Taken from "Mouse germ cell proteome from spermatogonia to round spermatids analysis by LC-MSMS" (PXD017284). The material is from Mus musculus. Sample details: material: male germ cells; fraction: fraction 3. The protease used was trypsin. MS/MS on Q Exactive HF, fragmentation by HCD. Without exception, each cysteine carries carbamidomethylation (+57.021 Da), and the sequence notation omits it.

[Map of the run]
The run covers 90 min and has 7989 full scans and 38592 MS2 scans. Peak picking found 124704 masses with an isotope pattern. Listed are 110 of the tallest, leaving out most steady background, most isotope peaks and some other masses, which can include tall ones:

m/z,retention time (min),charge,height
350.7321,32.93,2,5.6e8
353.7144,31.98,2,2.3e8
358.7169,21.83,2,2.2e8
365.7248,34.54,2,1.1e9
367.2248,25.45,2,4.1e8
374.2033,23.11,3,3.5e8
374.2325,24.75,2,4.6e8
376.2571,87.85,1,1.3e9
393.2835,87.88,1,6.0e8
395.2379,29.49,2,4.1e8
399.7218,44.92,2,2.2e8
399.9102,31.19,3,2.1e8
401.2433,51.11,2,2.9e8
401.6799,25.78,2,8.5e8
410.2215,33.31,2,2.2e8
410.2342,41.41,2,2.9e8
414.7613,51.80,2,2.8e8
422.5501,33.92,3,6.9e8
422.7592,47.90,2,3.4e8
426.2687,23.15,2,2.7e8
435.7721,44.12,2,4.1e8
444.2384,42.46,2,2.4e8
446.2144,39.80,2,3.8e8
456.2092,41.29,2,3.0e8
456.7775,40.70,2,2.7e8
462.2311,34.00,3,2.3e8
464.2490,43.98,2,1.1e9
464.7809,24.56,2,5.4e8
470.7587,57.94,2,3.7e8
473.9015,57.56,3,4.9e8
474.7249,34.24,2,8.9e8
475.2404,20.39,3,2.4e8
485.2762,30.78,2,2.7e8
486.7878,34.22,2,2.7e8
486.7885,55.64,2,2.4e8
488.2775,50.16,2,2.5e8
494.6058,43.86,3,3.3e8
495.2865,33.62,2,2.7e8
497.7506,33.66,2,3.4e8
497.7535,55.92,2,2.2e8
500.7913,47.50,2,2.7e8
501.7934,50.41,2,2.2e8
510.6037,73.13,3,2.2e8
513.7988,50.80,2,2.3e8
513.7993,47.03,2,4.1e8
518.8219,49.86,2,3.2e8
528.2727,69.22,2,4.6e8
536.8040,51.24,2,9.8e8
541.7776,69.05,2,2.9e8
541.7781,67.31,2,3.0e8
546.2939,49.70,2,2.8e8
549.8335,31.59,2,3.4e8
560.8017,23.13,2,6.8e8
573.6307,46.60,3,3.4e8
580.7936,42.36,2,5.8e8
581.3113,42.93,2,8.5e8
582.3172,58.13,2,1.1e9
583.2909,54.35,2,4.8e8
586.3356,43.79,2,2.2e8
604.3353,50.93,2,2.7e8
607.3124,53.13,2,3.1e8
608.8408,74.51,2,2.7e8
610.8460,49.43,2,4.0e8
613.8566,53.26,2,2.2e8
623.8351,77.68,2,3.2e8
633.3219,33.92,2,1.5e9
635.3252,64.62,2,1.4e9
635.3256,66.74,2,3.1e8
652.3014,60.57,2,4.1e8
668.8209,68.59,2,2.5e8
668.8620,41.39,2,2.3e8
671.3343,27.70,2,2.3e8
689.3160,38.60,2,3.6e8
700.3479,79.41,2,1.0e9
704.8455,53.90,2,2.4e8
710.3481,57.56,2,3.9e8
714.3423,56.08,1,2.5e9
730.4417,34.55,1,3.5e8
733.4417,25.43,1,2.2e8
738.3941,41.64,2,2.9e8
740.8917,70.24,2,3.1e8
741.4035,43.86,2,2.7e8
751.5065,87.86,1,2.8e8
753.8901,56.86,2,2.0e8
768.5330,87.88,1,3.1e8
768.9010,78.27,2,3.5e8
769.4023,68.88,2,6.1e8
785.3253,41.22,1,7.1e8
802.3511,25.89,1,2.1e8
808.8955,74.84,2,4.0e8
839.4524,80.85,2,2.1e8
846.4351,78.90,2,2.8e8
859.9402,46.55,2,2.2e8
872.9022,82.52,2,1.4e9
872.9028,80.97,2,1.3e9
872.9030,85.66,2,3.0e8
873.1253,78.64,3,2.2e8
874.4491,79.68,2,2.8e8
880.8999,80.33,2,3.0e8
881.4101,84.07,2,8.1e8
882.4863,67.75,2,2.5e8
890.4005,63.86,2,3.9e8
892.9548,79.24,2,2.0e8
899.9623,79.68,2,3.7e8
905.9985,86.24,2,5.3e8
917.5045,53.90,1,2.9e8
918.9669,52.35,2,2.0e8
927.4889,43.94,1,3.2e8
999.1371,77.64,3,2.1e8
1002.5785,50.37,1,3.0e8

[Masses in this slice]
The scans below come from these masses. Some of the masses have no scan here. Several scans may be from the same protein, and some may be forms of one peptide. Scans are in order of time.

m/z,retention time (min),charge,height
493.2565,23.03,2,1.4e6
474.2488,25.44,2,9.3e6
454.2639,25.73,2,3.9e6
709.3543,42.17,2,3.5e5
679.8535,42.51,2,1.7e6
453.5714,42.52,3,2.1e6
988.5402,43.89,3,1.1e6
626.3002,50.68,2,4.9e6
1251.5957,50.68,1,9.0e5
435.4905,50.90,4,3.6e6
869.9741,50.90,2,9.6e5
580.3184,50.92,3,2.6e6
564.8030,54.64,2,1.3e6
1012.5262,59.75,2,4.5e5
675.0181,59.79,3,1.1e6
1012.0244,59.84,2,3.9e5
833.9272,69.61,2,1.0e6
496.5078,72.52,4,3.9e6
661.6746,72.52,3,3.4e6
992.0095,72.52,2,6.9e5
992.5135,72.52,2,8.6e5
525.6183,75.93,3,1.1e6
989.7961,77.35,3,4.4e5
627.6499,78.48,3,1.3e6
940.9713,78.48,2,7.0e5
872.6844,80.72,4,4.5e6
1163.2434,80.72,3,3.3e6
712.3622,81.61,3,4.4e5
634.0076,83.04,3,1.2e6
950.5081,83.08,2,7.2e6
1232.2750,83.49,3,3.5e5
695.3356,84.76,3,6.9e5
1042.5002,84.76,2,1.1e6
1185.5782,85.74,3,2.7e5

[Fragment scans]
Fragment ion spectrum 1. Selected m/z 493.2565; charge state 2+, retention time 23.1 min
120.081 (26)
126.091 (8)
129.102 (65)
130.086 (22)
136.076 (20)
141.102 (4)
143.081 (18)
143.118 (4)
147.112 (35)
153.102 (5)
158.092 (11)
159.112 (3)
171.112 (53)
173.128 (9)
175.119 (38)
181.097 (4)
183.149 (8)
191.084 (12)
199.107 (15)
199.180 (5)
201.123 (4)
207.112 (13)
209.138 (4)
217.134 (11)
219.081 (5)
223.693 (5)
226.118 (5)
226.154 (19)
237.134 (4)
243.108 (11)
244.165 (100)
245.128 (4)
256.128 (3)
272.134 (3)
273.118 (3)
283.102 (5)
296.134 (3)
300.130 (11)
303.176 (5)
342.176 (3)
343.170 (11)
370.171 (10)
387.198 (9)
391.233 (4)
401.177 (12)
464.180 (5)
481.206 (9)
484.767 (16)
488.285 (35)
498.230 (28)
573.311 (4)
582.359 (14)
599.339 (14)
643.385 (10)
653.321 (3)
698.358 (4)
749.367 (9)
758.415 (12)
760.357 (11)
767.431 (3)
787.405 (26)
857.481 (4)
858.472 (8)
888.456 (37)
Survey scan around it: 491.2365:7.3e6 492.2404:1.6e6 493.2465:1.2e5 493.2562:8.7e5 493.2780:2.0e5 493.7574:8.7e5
Explained peaks:
  147.112 y1
  244.165 y2
  391.233 y3
  488.285 y4
  787.405 y7
  888.456 y8
  199.107 b2
  256.128 b3
  370.171 b4
  498.230 b5
  129.102 y1-H2O
  130.086 y1-NH3
  226.154 y2-H2O
  181.097 b2-H2O
  481.206 b5-NH3
  171.112 a2
  342.176 a4
  217.134 internal PF-CO
  226.118 internal QP
  243.108 internal NQ
  245.128 internal PF
  273.118 internal TGN
  300.130 internal GNQ
  401.177 internal TGNQ
  120.081 imm. F
Candidate: PTGNQPFPK
Reliability: confident
Source protein: Clathrin heavy chain 1 (Cltc, Q68FD5)

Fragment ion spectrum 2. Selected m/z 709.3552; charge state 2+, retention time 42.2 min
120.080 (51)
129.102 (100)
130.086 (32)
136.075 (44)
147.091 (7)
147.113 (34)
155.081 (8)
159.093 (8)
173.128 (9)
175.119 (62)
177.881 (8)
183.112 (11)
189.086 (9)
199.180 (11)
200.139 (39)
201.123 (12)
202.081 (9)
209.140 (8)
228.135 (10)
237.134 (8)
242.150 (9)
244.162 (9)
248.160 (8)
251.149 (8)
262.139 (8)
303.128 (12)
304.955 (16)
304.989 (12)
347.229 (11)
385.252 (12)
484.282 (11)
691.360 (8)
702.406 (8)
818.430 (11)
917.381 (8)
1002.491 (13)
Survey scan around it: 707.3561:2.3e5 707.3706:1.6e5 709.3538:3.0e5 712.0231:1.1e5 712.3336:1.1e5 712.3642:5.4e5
Explained peaks:
  147.113 y1
  248.160 y2
  347.229 y3
  484.282 y4
  702.406 y6
  1002.491 y9
  189.086 b2
  303.128 b3
  129.102 y1-H2O
  130.086 y1-NH3
  120.080 imm. F
Candidate: TSNLDNAFAHVTK
Reliability: confident
Source protein: Guanine nucleotide exchange factor subunit RIC1 (Ric1, Q69ZJ7)

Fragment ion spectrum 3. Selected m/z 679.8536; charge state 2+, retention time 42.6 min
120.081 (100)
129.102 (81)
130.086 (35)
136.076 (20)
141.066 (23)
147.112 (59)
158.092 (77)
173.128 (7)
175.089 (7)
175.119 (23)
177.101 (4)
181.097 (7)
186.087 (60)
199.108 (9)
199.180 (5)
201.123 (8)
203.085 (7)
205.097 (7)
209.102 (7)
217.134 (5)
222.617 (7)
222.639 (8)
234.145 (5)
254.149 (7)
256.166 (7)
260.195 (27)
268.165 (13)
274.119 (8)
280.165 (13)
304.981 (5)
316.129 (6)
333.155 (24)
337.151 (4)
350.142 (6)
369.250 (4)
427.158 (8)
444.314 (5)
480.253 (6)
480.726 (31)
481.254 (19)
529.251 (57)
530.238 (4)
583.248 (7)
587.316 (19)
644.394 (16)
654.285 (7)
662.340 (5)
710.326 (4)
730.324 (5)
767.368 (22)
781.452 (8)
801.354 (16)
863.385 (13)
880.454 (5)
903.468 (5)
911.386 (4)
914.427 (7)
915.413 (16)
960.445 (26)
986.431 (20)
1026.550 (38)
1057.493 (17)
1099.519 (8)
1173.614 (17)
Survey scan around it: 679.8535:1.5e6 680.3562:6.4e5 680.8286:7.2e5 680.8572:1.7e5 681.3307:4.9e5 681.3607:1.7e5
Explained peaks:
  147.112 y1
  260.195 y2
  444.314 y4
  644.394 y6
  781.452 y7
  1026.550 y10
  1173.614 y11
  587.316 y11++
  186.087 b2
  333.155 b3
  986.431 b10
  1099.519 b11
  129.102 y1-H2O
  130.086 y1-NH3
  316.129 b3-NH3
  158.092 a2
  177.101 internal FG-CO
  205.097 internal FG
  209.102 internal HA
  120.081 imm. F
Candidate: NAFGSTHAEALLK
Reliability: confident
Source protein: Neurobeachin (Nbea, Q9EPN1)

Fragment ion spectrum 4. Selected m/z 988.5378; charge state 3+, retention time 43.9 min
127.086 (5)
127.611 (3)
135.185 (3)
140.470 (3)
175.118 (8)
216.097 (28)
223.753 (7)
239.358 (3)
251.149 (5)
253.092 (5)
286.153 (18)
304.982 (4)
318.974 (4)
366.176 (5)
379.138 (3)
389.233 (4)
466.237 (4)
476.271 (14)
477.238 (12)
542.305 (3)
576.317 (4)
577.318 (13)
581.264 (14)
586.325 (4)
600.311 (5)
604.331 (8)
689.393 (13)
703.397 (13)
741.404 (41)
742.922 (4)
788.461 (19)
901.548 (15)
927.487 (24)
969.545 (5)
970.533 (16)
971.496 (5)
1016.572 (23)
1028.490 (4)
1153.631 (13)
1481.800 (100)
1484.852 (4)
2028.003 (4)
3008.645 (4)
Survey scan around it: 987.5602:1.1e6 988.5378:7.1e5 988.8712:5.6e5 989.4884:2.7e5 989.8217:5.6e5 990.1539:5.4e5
Explained peaks: none made
Candidate: no reliable match

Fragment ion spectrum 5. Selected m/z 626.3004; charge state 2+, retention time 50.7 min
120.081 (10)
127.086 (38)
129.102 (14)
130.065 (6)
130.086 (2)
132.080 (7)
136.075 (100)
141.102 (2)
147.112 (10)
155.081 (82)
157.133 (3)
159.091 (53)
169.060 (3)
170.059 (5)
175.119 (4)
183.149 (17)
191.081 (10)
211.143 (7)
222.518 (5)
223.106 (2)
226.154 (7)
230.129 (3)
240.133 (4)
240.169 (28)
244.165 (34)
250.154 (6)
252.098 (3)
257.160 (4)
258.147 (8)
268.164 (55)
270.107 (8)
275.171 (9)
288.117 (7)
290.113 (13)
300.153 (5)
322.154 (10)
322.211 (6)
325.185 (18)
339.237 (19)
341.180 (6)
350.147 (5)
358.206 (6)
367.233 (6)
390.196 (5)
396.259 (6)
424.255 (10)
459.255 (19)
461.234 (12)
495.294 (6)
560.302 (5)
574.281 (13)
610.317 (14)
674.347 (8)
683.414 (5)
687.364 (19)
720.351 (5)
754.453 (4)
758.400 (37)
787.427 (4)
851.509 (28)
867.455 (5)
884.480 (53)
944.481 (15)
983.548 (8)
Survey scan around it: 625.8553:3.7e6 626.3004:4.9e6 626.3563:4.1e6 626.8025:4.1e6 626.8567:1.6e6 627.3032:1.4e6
Explained peaks:
  147.112 y1
  244.165 y2
  358.206 y3
  459.255 y4
  574.281 y5
  687.364 y6
  758.400 y7
  944.481 y8
  129.102 y1-H2O
  130.086 y1-NH3
  226.154 y2-H2O
  341.180 y3-NH3
  290.113 b3-H2O
  300.153 internal AID
  136.075 imm. Y
  159.091 imm. W
Candidate: GSYWAIDTNPK
Reliability: confident
Source protein: Forkhead box protein J3 (Foxj3, Q8BUR3)
Likely interfering peptide: GPIVPLNVADQK/2 at m/z 625.86, with b2 155.081, b3 268.164, y2 275.171, b4 367.233, y3 390.196, y4 461.234, y5 560.302, y6 674.347, y7 787.427, y8 884.480, y9 983.548

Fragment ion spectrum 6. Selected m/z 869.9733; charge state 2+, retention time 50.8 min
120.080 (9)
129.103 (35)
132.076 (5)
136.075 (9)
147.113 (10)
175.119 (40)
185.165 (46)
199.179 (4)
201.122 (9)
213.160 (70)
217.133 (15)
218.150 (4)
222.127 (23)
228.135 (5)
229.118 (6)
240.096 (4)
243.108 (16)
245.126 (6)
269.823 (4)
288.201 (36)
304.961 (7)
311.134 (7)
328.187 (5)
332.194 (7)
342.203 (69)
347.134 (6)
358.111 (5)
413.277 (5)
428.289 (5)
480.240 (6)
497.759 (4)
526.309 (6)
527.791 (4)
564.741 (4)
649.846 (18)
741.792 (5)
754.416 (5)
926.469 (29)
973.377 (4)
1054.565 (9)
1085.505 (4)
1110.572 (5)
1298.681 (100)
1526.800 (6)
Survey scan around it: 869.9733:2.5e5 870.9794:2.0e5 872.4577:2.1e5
Explained peaks:
  175.119 y1
  288.201 y2
  526.309 y4
  754.416 y6
  926.469 y8
  1054.565 y9
  527.791 y9++
  1298.681 y11
  649.846 y11++
  1526.800 y13
  213.160 b2
  342.203 b3
  185.165 a2
  201.122 internal VE-CO
  217.133 internal PF-CO
  229.118 internal VE
  245.126 internal PF
  328.187 internal VEV
  120.080 imm. F
Candidate: IVEVPFKGDVEHTIR
Reliability: confident
Source protein: GMP reductase 2 (Gmpr2, Q99L27)

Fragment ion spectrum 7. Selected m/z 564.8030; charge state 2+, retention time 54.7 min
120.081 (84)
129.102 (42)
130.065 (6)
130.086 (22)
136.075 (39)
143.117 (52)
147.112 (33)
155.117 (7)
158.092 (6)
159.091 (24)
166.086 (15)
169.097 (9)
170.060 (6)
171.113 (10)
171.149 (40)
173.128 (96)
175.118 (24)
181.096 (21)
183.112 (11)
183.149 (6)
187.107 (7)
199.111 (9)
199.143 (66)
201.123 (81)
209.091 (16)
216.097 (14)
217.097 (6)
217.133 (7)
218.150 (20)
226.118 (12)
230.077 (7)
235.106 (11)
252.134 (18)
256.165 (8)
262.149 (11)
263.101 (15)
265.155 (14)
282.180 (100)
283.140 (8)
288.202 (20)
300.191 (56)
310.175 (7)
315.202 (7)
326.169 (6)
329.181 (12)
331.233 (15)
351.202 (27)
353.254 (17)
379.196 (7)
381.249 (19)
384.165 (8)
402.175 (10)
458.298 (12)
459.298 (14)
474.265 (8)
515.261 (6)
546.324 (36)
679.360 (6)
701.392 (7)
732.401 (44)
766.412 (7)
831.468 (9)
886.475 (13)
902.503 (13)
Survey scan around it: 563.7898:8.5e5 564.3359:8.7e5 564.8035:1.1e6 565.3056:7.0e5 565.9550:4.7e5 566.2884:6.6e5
Explained peaks:
  147.112 y1
  218.150 y2
  331.233 y3
  459.298 y4
  546.324 y5
  732.401 y6
  831.468 y7
  902.503 y8
  129.102 y1-H2O
  130.086 y1-NH3
  201.123 y2-NH3
  265.155 y5-NH3++
  209.091 b2-H2O
  379.196 b4-H2O
  199.111 a2
  329.181 internal SQL
  384.165 internal WSQ-H2O
  402.175 internal WSQ
  515.261 internal WSQL
  159.091 imm. W
Candidate: EPAVWSQLAK
Reliability: confident
Source protein: Clathrin heavy chain 1 (Cltc, Q68FD5)

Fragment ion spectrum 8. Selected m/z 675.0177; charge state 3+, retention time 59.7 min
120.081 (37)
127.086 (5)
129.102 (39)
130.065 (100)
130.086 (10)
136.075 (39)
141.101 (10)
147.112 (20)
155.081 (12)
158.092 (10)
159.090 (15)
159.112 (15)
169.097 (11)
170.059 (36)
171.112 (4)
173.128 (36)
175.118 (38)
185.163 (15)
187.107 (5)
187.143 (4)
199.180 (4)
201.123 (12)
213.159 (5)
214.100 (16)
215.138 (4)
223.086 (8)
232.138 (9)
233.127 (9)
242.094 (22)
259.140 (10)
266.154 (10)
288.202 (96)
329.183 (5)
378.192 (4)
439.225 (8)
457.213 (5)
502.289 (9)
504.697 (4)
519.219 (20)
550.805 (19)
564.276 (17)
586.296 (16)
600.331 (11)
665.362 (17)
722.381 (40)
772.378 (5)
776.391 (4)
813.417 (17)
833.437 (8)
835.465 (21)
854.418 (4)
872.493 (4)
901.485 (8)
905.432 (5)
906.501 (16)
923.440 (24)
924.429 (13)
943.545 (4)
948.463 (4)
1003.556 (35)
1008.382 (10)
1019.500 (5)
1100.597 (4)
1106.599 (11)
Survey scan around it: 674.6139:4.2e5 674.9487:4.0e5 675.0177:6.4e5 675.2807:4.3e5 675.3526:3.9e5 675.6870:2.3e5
Explained peaks:
  175.118 y1
  288.202 y2
  502.289 y4
  665.362 y5
  722.381 y6
  835.465 y7
  906.501 y8
  1003.556 y9
  1100.597 y10
  550.805 y10++
  923.440 b9
  158.092 y1-NH3
  776.391 b8-H2O
  905.432 b9-H2O
  136.075 imm. Y
Candidate: KYIASSGSEPPALGYVDIR
Reliability: confident
Source protein: Protein Jade-1 (Jade1, Q6ZPI0)

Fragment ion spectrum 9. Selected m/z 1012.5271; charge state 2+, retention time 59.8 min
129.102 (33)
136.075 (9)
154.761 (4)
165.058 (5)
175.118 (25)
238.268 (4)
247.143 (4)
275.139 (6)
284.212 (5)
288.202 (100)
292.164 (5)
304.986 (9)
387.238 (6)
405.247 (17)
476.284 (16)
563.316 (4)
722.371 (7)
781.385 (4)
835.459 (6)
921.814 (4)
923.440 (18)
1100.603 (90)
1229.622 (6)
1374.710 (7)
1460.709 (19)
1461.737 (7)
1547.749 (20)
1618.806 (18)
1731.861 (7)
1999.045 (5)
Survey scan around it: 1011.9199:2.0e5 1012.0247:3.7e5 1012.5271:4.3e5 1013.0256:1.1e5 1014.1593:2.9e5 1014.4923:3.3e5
Explained peaks:
  175.118 y1
  288.202 y2
  722.371 y6
  835.459 y7
  1100.603 y10
  1460.709 y14
  1547.749 y15
  1618.806 y16
  1731.861 y17
  292.164 b2
  405.247 b3
  476.284 b4
  563.316 b5
  923.440 b9
  275.139 b2-NH3
  387.238 b3-H2O
  136.075 imm. Y
Candidate: KYIASSGSEPPALGYVDIR with an M+1 precursor
Reliability: confident
Source protein: Protein Jade-1 (Jade1, Q6ZPI0)

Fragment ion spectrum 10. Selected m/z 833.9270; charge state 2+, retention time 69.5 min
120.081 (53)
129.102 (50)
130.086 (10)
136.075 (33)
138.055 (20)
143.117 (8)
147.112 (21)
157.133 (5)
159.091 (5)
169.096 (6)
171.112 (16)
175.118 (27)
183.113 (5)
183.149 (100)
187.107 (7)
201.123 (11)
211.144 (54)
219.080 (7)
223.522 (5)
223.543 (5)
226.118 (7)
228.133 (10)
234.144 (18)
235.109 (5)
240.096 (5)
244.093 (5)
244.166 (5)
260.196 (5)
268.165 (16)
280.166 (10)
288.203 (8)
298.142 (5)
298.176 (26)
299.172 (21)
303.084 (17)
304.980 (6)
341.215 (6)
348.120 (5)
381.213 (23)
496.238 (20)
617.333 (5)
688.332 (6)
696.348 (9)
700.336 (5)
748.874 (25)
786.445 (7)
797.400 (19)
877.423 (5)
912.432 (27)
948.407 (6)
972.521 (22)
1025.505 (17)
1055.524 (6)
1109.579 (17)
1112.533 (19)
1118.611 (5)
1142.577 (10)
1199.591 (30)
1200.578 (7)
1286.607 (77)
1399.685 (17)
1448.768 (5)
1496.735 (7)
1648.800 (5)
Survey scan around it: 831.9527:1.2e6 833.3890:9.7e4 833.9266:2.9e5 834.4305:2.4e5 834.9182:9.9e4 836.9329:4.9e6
Explained peaks:
  147.112 y1
  234.144 y2
  381.213 y3
  496.238 y4
  696.348 y6
  797.400 y7
  912.432 y8
  1025.505 y9
  1112.533 y10
  1199.591 y11
  1286.607 y12
  1399.685 y13
  1496.735 y14
  748.874 y14++
  171.112 b2
  268.165 b3
  129.102 y1-H2O
  130.086 y1-NH3
  143.117 a2
  169.096 internal AP
  183.113 internal LS-H2O
  183.149 internal PL-CO
  201.123 internal LS
  211.144 internal PL
  235.109 internal FS
  280.166 internal PLS-H2O
  298.176 internal PLS
  120.081 imm. F
Candidate: VAPLSSSLDTSLDFSK
Reliability: confident
Source protein: UV radiation resistance-associated protein (Uvrag, Q8K245)

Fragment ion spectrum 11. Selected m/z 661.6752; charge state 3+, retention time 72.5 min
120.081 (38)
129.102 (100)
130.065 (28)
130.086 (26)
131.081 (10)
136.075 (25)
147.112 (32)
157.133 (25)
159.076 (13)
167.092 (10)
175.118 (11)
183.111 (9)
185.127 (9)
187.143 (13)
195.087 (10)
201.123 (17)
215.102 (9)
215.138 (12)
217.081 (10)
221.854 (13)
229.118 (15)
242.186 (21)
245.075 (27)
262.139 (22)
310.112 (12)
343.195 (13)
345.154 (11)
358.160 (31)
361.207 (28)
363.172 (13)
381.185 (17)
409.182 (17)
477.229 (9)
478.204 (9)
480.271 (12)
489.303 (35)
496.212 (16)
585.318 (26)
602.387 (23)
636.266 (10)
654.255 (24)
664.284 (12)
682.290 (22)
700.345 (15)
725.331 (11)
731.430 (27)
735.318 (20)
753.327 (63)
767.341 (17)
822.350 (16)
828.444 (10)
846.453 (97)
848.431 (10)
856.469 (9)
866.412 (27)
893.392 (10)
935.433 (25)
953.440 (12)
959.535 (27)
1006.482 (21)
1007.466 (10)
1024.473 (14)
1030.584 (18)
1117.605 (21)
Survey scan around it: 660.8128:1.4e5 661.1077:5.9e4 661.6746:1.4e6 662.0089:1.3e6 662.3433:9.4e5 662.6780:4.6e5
Explained peaks:
  147.112 y1
  262.139 y2
  361.207 y3
  489.303 y4
  602.387 y5
  731.430 y6
  846.453 y7
  959.535 y8
  480.271 y8++
  1030.584 y9
  1117.605 y10
  215.102 b2
  409.182 b4
  496.212 b5
  682.290 b6
  753.327 b7
  866.412 b8
  953.440 b9
  477.229 b9++
  1024.473 b10
  129.102 y1-H2O
  130.086 y1-NH3
  343.195 y3-H2O
  828.444 y7-H2O
  478.204 b5-H2O
  664.284 b6-H2O
  735.318 b7-H2O
  935.433 b9-H2O
  1006.482 b10-H2O
  381.185 a4
  725.331 a7
  131.081 internal SA-CO
  157.133 internal AL-CO
  159.076 internal SA
  167.092 internal GH-CO
  183.111 internal LS-H2O
  185.127 internal AL
  195.087 internal GH
  201.123 internal LS
  217.081 internal DE-CO
  229.118 internal ID
  242.186 internal LK
  245.075 internal DE
  310.112 internal DGH
  345.154 internal SWA
  358.160 internal IDE
Candidate: VDGHSWALSAIDELKVDK
Reliability: confident
Source protein: Nuclear pore complex protein Nup155 (Nup155, Q99P88)

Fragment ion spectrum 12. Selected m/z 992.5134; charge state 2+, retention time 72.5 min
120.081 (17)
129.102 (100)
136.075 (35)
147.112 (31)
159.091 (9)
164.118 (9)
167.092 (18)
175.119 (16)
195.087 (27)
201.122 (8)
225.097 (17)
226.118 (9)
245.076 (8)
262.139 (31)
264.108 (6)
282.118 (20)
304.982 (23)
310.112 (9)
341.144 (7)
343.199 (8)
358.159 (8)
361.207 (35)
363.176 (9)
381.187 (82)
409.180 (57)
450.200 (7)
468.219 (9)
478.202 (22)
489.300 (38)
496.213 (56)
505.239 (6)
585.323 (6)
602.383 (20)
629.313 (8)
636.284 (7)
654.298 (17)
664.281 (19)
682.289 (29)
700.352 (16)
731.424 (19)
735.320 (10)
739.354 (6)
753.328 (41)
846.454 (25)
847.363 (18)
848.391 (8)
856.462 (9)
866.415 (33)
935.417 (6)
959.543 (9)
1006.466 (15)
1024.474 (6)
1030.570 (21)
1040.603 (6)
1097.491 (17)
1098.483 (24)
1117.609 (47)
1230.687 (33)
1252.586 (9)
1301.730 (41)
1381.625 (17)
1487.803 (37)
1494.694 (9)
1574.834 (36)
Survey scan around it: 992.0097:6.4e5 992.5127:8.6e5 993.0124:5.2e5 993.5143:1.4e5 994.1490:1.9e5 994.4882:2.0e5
Explained peaks:
  147.112 y1
  262.139 y2
  361.207 y3
  489.300 y4
  602.383 y5
  731.424 y6
  846.454 y7
  959.543 y8
  1030.570 y9
  1117.609 y10
  1230.687 y11
  1301.730 y12
  1487.803 y13
  1574.834 y14
  856.462 y15++
  409.180 b4
  496.213 b5
  682.289 b6
  753.328 b7
  866.415 b8
  1024.474 b10
  1252.586 b12
  1381.625 b13
  1494.694 b14
  129.102 y1-H2O
  343.199 y3-H2O
  478.202 b5-H2O
  664.281 b6-H2O
  735.320 b7-H2O
  848.391 b8-H2O
  935.417 b9-H2O
  468.219 b9-H2O++
  1006.466 b10-H2O
  381.187 a4
  654.298 a6
  167.092 internal GH-CO
  195.087 internal GH
  201.122 internal LS
  225.097 internal HS
  245.076 internal DE
  264.108 internal GHS-H2O
  282.118 internal GHS
  310.112 internal DGH
  358.159 internal IDE
  159.091 imm. W
Candidate: VDGHSWALSAIDELKVDK with an M+1 precursor
Reliability: confident
Source protein: Nuclear pore complex protein Nup155 (Nup155, Q99P88)

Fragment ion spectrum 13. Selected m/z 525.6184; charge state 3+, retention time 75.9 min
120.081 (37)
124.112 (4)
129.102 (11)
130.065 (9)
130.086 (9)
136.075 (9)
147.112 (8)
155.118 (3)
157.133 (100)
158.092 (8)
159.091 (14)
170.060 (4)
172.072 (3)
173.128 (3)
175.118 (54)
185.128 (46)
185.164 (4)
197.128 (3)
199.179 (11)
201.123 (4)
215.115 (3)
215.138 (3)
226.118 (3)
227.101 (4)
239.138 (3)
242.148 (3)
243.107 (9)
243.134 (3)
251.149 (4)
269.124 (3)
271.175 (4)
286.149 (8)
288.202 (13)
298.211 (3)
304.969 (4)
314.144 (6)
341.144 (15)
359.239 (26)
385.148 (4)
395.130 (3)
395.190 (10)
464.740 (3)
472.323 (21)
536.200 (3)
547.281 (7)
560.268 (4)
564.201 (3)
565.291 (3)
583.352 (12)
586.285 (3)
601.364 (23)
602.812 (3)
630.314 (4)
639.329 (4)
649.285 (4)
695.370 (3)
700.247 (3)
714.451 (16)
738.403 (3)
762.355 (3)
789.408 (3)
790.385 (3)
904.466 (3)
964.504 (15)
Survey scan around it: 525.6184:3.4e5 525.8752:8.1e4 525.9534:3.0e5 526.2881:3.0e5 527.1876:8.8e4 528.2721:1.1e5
Explained peaks:
  175.118 y1
  288.202 y2
  359.239 y3
  472.323 y4
  601.364 y5
  714.451 y6
  964.504 y8
  639.329 y13++
  185.128 b2
  298.211 b3
  158.092 y1-NH3
  271.175 y2-NH3
  583.352 y5-H2O
  630.314 y13-H2O++
  157.133 a2
  172.072 internal GGG
  215.138 internal IE-CO
  226.118 internal GAP
  242.148 internal IAG
  243.107 internal AGGG
  243.134 internal IE
Candidate: ALIAGGGAPEIELALR with an aluminium ion in place of three protons (+23.958 Da); the site is not settled
Reliability: probable
Source protein: T-complex protein 1 subunit delta (Cct4, P80315)

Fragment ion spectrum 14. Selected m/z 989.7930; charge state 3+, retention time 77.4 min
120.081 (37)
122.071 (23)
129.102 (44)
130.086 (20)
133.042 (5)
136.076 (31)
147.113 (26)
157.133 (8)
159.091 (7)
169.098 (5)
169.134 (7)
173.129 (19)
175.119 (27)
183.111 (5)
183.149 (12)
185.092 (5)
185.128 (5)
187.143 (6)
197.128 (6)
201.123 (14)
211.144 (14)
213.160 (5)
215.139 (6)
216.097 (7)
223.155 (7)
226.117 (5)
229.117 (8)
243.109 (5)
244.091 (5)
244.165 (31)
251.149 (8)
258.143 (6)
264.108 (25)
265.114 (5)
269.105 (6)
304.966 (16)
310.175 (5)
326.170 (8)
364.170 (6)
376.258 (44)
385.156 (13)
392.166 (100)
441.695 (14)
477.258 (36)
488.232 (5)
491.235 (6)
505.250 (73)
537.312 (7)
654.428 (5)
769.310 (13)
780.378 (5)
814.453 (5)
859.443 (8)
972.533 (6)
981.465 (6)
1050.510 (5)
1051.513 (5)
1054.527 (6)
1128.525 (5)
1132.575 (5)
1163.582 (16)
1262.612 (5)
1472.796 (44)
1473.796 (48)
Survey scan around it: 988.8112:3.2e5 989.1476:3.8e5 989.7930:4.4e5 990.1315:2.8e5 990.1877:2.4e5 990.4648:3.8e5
Explained peaks:
  147.113 y1
  859.443 y7
  972.533 y8
  269.105 b2
  769.310 b6
  385.156 b6++
  441.695 b7++
  981.465 b8
  491.235 b8++
  1128.525 b9
  129.102 y1-H2O
  130.086 y1-NH3
  258.143 y2-H2O
  120.081 imm. F
  133.042 imm. C(cam)
Candidate: HMFTDHIVFQFDCTNTLNDQLLEK with an M+1 precursor
Reliability: probable
Source protein: Coatomer subunit gamma-2 (Copg2, Q9QXK3)

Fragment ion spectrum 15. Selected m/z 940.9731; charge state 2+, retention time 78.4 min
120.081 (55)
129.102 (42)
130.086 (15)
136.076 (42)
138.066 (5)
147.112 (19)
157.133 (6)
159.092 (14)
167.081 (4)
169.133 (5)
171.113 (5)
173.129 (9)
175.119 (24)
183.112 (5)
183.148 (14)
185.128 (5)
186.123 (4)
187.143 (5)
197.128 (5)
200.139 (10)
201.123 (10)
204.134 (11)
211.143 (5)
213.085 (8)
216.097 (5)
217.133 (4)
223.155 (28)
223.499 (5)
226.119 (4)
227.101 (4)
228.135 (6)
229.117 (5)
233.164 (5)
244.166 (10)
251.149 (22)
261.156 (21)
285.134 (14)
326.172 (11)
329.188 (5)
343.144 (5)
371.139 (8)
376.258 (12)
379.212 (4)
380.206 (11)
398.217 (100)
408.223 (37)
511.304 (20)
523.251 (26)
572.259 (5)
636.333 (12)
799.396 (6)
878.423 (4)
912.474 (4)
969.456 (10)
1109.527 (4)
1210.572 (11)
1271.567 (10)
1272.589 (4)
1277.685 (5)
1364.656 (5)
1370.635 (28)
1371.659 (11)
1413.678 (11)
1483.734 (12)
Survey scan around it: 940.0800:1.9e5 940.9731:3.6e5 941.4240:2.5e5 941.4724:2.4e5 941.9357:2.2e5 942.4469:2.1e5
Explained peaks:
  147.112 y1
  204.134 y2
  408.223 y4
  523.251 y5
  636.333 y6
  799.396 y7
  912.474 y8
  1271.567 y11
  1370.635 y12
  1483.734 y13
  261.156 b2
  398.217 b3
  511.304 b4
  969.456 b8
  129.102 y1-H2O
  130.086 y1-NH3
  186.123 y2-H2O
  380.206 b3-H2O
  233.164 a2
  201.123 internal VE-CO
  223.155 internal HI-CO
  229.117 internal VE
  251.149 internal HI
  285.134 internal FH
  120.081 imm. F
  136.076 imm. Y
Candidate: IFHIVEDDLYIDFGGK
Reliability: confident
Source protein: Small ribosomal subunit protein bS1m (Mrps28, Q9CY16)

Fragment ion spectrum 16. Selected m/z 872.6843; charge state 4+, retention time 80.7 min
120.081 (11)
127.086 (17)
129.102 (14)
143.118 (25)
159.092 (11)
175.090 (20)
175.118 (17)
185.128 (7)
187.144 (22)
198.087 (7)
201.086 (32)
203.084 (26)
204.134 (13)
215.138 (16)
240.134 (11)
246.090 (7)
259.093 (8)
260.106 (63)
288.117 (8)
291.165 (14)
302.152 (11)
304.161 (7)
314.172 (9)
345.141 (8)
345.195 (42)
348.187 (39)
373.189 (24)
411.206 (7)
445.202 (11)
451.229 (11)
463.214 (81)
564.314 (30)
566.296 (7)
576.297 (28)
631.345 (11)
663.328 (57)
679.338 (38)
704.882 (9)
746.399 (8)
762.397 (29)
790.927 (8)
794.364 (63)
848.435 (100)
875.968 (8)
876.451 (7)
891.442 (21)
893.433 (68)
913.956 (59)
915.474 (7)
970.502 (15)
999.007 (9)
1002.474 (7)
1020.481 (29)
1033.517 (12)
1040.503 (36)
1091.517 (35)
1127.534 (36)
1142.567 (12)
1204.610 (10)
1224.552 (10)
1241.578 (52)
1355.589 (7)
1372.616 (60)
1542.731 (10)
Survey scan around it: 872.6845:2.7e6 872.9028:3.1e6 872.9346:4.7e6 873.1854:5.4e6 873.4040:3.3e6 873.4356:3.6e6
Explained peaks:
  204.134 y2
  291.165 y3
  348.187 y4
  463.214 y5
  576.297 y6
  663.328 y7
  762.397 y8
  891.442 y9
  1020.481 y10
  1091.517 y11
  1204.610 y12
  215.138 b2
  631.345 b12++
  704.882 b13++
  790.927 b15++
  848.435 b16++
  913.956 b17++
  970.502 b18++
  999.007 b19++
  1142.567 b22++
  129.102 y1-H2O
  445.202 y5-H2O
  373.189 y8-NH3++
  1002.474 y10-H2O
  746.399 b14-H2O++
  1033.517 b20-H2O++
  187.144 a2
  185.128 internal LA
  201.086 internal AE
  259.093 internal EE
  288.117 internal TAD
  302.152 internal MLG
  314.172 internal AEL
  345.141 internal GSAE
  120.081 imm. F
Candidate: TIGTKPVAHIDQFTADMLGSAELAEEVSLN(deam)GSGK
Reliability: confident
Source protein: T-complex protein 1 subunit delta (Cct4, P80315)

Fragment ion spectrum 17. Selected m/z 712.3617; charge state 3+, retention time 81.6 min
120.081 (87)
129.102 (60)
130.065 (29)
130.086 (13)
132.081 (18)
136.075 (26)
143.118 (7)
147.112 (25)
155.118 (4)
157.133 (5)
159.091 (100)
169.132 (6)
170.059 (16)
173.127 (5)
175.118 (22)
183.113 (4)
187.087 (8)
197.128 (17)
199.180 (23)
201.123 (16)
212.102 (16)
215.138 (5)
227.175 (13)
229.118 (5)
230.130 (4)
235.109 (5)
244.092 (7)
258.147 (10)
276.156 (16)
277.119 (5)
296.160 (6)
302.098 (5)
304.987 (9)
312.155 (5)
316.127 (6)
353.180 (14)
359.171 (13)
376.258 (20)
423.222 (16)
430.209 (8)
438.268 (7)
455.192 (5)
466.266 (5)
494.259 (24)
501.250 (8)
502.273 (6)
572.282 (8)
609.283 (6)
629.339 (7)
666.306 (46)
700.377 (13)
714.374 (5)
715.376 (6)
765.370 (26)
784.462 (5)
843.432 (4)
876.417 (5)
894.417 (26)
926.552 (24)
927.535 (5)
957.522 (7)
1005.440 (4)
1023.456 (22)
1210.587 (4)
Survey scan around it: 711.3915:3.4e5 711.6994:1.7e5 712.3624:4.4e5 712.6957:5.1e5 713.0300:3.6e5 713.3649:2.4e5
Explained peaks:
  147.112 y1
  276.156 y2
  423.222 y3
  494.259 y4
  609.283 y5
  666.306 y6
  765.370 y7
  894.417 y8
  1023.456 y9
  227.175 b2
  784.462 b7
  926.552 b9
  129.102 y1-H2O
  130.086 y1-NH3
  258.147 y2-H2O
  876.417 y8-H2O
  1005.440 y9-H2O
  169.132 b3-H2O++
  199.180 a2
  201.123 internal EV-CO
  212.102 internal PN
  229.118 internal EV
  244.092 internal GDA
  277.119 internal FE
  316.127 internal WE
  359.171 internal PNF
  430.209 internal PNFA
  572.282 internal PNFAAA
  120.081 imm. F
  159.091 imm. W
Candidate: ILKPNFAAAWEEVGDAFEK
Reliability: confident
Source protein: Coatomer subunit gamma-2 (Copg2, Q9QXK3)

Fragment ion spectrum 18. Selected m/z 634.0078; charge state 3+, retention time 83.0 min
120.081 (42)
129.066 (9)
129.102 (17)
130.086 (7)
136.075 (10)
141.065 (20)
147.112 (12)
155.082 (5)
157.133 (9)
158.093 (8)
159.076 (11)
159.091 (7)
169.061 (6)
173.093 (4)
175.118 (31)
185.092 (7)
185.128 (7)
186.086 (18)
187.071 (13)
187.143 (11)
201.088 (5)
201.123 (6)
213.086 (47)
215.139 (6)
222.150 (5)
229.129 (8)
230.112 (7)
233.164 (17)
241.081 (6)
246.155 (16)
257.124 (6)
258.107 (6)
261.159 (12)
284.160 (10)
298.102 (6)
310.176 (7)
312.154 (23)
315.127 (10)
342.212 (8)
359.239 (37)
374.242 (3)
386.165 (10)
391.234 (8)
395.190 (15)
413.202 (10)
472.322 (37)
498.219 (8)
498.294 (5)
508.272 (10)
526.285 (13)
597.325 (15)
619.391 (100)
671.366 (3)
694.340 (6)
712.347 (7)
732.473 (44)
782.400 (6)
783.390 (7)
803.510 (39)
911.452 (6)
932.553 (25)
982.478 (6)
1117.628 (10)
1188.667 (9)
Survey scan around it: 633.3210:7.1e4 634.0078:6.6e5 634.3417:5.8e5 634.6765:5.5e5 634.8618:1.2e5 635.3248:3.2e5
Explained peaks:
  175.118 y1
  246.155 y2
  359.239 y3
  472.322 y4
  619.391 y5
  732.473 y6
  803.510 y7
  932.553 y8
  1117.628 y10
  1188.667 y11
  187.071 b2
  498.219 b5
  712.347 b7
  783.390 b8
  158.093 y1-NH3
  229.129 y2-NH3
  342.212 y3-NH3
  169.061 b2-H2O
  694.340 b7-H2O
  159.076 a2
  129.066 internal AG
  157.133 internal LA-CO
  173.093 internal EA-CO
  185.092 internal DP-CO
  185.128 internal LA
  186.086 internal GQ
  187.143 internal TL-CO
  201.088 internal EA
  201.123 internal VT
  213.086 internal DP
  215.139 internal TL
  230.112 internal QE-CO
  233.164 internal IF-CO
  257.124 internal AGQ
  258.107 internal QE
  261.159 internal IF
  312.154 internal PDV
  315.127 internal GQE
  374.242 internal IFI
  386.165 internal AGQE
  413.202 internal PDVT
  526.285 internal PDVTL
  597.325 internal PDVTLA
  120.081 imm. F
Candidate: ADPDVTLAGQEAIFILAR
Reliability: confident
Source protein: DNA polymerase epsilon subunit 4 (Pole4, Q9CQ36)

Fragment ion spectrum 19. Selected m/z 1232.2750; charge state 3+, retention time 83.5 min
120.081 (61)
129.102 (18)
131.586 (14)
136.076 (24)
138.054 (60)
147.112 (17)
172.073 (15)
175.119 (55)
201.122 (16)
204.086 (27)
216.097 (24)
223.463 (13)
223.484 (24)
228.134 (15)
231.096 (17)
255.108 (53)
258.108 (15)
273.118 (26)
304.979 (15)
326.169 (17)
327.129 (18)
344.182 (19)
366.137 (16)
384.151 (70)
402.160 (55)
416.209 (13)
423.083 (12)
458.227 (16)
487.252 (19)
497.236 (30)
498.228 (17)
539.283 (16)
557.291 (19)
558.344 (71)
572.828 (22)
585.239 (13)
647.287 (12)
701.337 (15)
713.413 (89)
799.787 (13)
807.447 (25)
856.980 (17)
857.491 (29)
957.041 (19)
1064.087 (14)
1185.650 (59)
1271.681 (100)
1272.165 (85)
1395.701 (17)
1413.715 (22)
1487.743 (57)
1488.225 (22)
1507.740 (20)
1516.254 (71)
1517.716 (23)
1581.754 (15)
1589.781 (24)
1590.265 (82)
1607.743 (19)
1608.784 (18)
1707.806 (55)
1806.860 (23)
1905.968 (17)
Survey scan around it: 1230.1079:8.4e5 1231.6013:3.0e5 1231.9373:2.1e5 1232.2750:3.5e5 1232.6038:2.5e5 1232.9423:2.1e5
Explained peaks:
  175.119 y1
  558.344 y4
  572.828 y10++
  713.413 y13++
  807.447 y15++
  856.980 y16++
  957.041 y18++
  1185.650 y22++
  1271.681 y24++
  1487.743 y28++
  1516.254 y29++
  1589.781 y30++
  172.073 b2
  273.118 b3
  402.160 b4
  1507.740 y29-NH3++
  255.108 b3-H2O
  384.151 b4-H2O
  497.236 b5-H2O
  498.228 b5-NH3
  701.337 b7-H2O
  201.122 internal LS
  216.097 internal NT
  228.134 internal IN
  231.096 internal TE
  326.169 internal TEL-H2O
  344.182 internal TEL
  458.227 internal NTEL
  120.081 imm. F
Candidate: GNTELFGGEMDGDNETLSIVSTPLASASLLDINRR with an M+2 precursor
Reliability: probable
Source protein: Integrator complex subunit 5 (Ints5, Q8CHT3)

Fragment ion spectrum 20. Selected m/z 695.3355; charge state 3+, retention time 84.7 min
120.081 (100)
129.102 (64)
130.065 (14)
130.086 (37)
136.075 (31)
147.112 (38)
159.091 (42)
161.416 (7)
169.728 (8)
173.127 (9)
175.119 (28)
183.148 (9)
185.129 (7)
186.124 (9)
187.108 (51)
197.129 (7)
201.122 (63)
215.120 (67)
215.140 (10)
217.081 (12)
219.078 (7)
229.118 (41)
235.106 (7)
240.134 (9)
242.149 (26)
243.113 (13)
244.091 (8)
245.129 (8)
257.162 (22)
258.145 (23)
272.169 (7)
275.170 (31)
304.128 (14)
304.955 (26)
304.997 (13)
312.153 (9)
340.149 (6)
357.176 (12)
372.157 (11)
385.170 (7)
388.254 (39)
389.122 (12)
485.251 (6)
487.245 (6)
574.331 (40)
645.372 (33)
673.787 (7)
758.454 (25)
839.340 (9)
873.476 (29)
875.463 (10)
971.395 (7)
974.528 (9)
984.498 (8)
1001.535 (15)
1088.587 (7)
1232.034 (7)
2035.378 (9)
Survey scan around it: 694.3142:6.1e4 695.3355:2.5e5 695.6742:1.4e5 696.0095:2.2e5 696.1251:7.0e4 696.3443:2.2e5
Explained peaks:
  147.112 y1
  275.170 y2
  388.254 y3
  574.331 y4
  645.372 y5
  758.454 y6
  873.476 y7
  1001.535 y8
  229.118 b2
  839.340 b8
  129.102 y1-H2O
  130.086 y1-NH3
  257.162 y2-H2O
  258.145 y2-NH3
  385.170 b4-H2O
  201.122 a2
  185.129 internal LA
  217.081 internal ES
  235.106 internal SF
  242.149 internal LQ
  244.091 internal QD
  245.129 internal ML
  357.176 internal LQD
  120.081 imm. F
  159.091 imm. W
Candidate: VESSFSSDMLQDLAWLQK
Reliability: confident
Source protein: E3 ubiquitin-protein ligase SHPRH (Shprh, Q7TPQ3)

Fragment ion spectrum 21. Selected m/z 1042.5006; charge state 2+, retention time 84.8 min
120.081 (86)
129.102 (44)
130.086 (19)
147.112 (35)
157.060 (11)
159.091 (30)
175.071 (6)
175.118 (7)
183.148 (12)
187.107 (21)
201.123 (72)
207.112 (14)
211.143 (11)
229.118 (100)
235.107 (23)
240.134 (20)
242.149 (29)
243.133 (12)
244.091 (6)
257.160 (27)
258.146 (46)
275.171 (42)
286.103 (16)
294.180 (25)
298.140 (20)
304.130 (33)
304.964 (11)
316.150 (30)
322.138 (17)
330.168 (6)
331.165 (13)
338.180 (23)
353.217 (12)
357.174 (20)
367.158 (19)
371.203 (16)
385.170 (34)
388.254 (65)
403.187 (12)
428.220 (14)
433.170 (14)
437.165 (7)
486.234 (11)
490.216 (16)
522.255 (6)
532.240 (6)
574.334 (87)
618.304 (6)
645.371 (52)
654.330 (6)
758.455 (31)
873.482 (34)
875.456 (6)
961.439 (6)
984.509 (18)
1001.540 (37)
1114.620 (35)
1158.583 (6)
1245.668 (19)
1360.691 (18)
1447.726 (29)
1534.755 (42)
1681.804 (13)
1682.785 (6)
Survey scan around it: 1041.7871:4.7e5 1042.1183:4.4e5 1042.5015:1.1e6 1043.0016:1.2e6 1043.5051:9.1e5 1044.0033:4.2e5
The same neutral mass as scan 20, in a different charge state and at about the same time. Recurring here: that scan's y1, y2, y3, y4, y5, y6, y7 and y8.
Explained peaks:
  147.112 y1
  275.171 y2
  388.254 y3
  574.334 y4
  645.371 y5
  758.455 y6
  873.482 y7
  1001.540 y8
  1114.620 y9
  1245.668 y10
  1360.691 y11
  1447.726 y12
  1534.755 y13
  229.118 b2
  316.150 b3
  129.102 y1-H2O
  130.086 y1-NH3
  257.160 y2-H2O
  258.146 y2-NH3
  984.509 y8-NH3
  298.140 b3-H2O
  385.170 b4-H2O
  532.240 b5-H2O
  201.123 a2
  157.060 internal SS-H2O
  175.071 internal SS
  207.112 internal SF-CO
  235.107 internal SF
  242.149 internal LQ
  244.091 internal QD
  304.130 internal SSF-H2O
  322.138 internal SSF
  357.174 internal LQD
  437.165 internal FSSD
  486.234 internal DLAW
  120.081 imm. F
  159.091 imm. W
Candidate: VESSFSSDMLQDLAWLQK
Reliability: confident
Source protein: E3 ubiquitin-protein ligase SHPRH (Shprh, Q7TPQ3)

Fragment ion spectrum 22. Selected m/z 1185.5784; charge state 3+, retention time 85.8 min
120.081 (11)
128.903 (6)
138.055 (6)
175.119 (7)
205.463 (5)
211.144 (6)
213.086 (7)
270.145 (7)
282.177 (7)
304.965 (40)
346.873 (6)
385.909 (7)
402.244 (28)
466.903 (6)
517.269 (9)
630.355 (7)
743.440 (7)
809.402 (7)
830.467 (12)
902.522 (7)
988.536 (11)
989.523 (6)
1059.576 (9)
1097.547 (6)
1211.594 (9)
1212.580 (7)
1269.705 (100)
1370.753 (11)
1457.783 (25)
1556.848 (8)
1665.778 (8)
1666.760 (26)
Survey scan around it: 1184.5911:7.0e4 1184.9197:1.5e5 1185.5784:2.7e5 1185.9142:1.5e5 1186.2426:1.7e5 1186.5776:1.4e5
Explained peaks:
  175.119 y1
  402.244 y3
  517.269 y4
  630.355 y5
  743.440 y6
  830.467 y7
  988.536 y9
  1059.576 y10
  1269.705 y12
  1370.753 y13
  1457.783 y14
  1556.848 y15
  211.144 internal PL
  282.177 internal PLA
  120.081 imm. F
Candidate: GNTELFGGEM(ox)DGDNETLSIVSTPLASASLLDINR with an M+2 precursor
Reliability: likely
Close rivals: GN(deam)TELFGGEM(ox)DGDNETLSIVSTPLASASLLDINR with an M+1 precursor - unlikely
Deamidation and a 13C precursor both add about 1 Da.
Source protein: Integrator complex subunit 5 (Ints5, Q8CHT3)

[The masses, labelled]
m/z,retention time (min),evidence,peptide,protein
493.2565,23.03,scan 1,PTGNQPFPK,Cltc
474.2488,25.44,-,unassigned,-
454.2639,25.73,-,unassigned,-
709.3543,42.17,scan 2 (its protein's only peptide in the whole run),TSNLDNAFAHVTK,Ric1 (rests on one peptide)
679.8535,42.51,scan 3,NAFGSTHAEALLK,Nbea
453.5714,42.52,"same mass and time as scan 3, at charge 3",NAFGSTHAEALLK,Nbea
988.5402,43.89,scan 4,unassigned,-
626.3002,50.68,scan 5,GSYWAIDTNPK,Foxj3
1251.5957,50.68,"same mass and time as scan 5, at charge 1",GSYWAIDTNPK,Foxj3
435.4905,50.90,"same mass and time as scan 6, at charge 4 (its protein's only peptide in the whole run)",IVEVPFKGDVEHTIR,Gmpr2 (rests on one peptide)
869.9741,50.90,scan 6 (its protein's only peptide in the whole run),IVEVPFKGDVEHTIR,Gmpr2 (rests on one peptide)
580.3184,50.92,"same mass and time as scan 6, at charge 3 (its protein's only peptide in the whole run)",IVEVPFKGDVEHTIR,Gmpr2 (rests on one peptide)
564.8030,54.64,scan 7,EPAVWSQLAK,Cltc
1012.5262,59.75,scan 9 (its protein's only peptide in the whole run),KYIASSGSEPPALGYVDIR with an M+1 precursor,Jade1 (rests on one peptide)
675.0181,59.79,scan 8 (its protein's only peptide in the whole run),KYIASSGSEPPALGYVDIR,Jade1 (rests on one peptide)
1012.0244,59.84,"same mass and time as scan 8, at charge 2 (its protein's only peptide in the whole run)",KYIASSGSEPPALGYVDIR,Jade1 (rests on one peptide)
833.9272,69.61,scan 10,VAPLSSSLDTSLDFSK,Uvrag
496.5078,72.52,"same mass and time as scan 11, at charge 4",VDGHSWALSAIDELKVDK,Nup155
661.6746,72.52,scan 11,VDGHSWALSAIDELKVDK,Nup155
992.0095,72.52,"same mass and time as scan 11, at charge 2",VDGHSWALSAIDELKVDK,Nup155
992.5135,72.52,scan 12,VDGHSWALSAIDELKVDK with an M+1 precursor,Nup155
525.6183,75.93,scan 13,"ALIAGGGAPEIELALR and an aluminium ion in place of three protons (+23.958 Da), position not fixed by the fragments",Cct4
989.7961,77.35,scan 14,HMFTDHIVFQFDCTNTLNDQLLEK with an M+1 precursor,Copg2
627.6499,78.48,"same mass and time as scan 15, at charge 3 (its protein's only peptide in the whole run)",IFHIVEDDLYIDFGGK,Mrps28 (rests on one peptide)
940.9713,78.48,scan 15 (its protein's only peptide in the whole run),IFHIVEDDLYIDFGGK,Mrps28 (rests on one peptide)
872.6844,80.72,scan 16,TIGTKPVAHIDQFTADMLGSAELAEEVSLN(deam)GSGK,Cct4
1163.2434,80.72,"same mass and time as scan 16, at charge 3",TIGTKPVAHIDQFTADMLGSAELAEEVSLN(deam)GSGK,Cct4
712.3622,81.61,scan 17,ILKPNFAAAWEEVGDAFEK,Copg2
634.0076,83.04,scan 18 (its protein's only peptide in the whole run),ADPDVTLAGQEAIFILAR,Pole4 (rests on one peptide)
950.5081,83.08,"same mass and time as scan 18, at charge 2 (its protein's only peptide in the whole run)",ADPDVTLAGQEAIFILAR,Pole4 (rests on one peptide)
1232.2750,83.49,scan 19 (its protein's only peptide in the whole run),GNTELFGGEMDGDNETLSIVSTPLASASLLDINRR with an M+2 precursor,Ints5 (rests on one peptide)
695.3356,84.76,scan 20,VESSFSSDMLQDLAWLQK,Shprh
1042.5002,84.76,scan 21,VESSFSSDMLQDLAWLQK,Shprh
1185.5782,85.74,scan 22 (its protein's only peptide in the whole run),GNTELFGGEM(ox)DGDNETLSIVSTPLASASLLDINR with an M+2 precursor (uncertain),Ints5 (rests on one peptide)

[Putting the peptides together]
- Scans 1 and 7: 2 peptides of Clathrin heavy chain 1 (Cltc, Q68FD5). These scans cover residues 237-245 and 1104-1113 of its 1675 residues.
- Scans 13 and 16: 2 peptides of T-complex protein 1 subunit delta (Cct4, P80315). These scans cover residues 339-372 and 420-435 of its 539 residues.
- Scans 14 and 17: 2 peptides of Coatomer subunit gamma-2 (Copg2, Q9QXK3). These scans cover residues 650-673 and 764-782 of its 871 residues.
- Scans 19 and 22: 2 peptides of Integrator complex subunit 5 (Ints5, Q8CHT3). These scans cover residues 699-733 of its 1018 residues.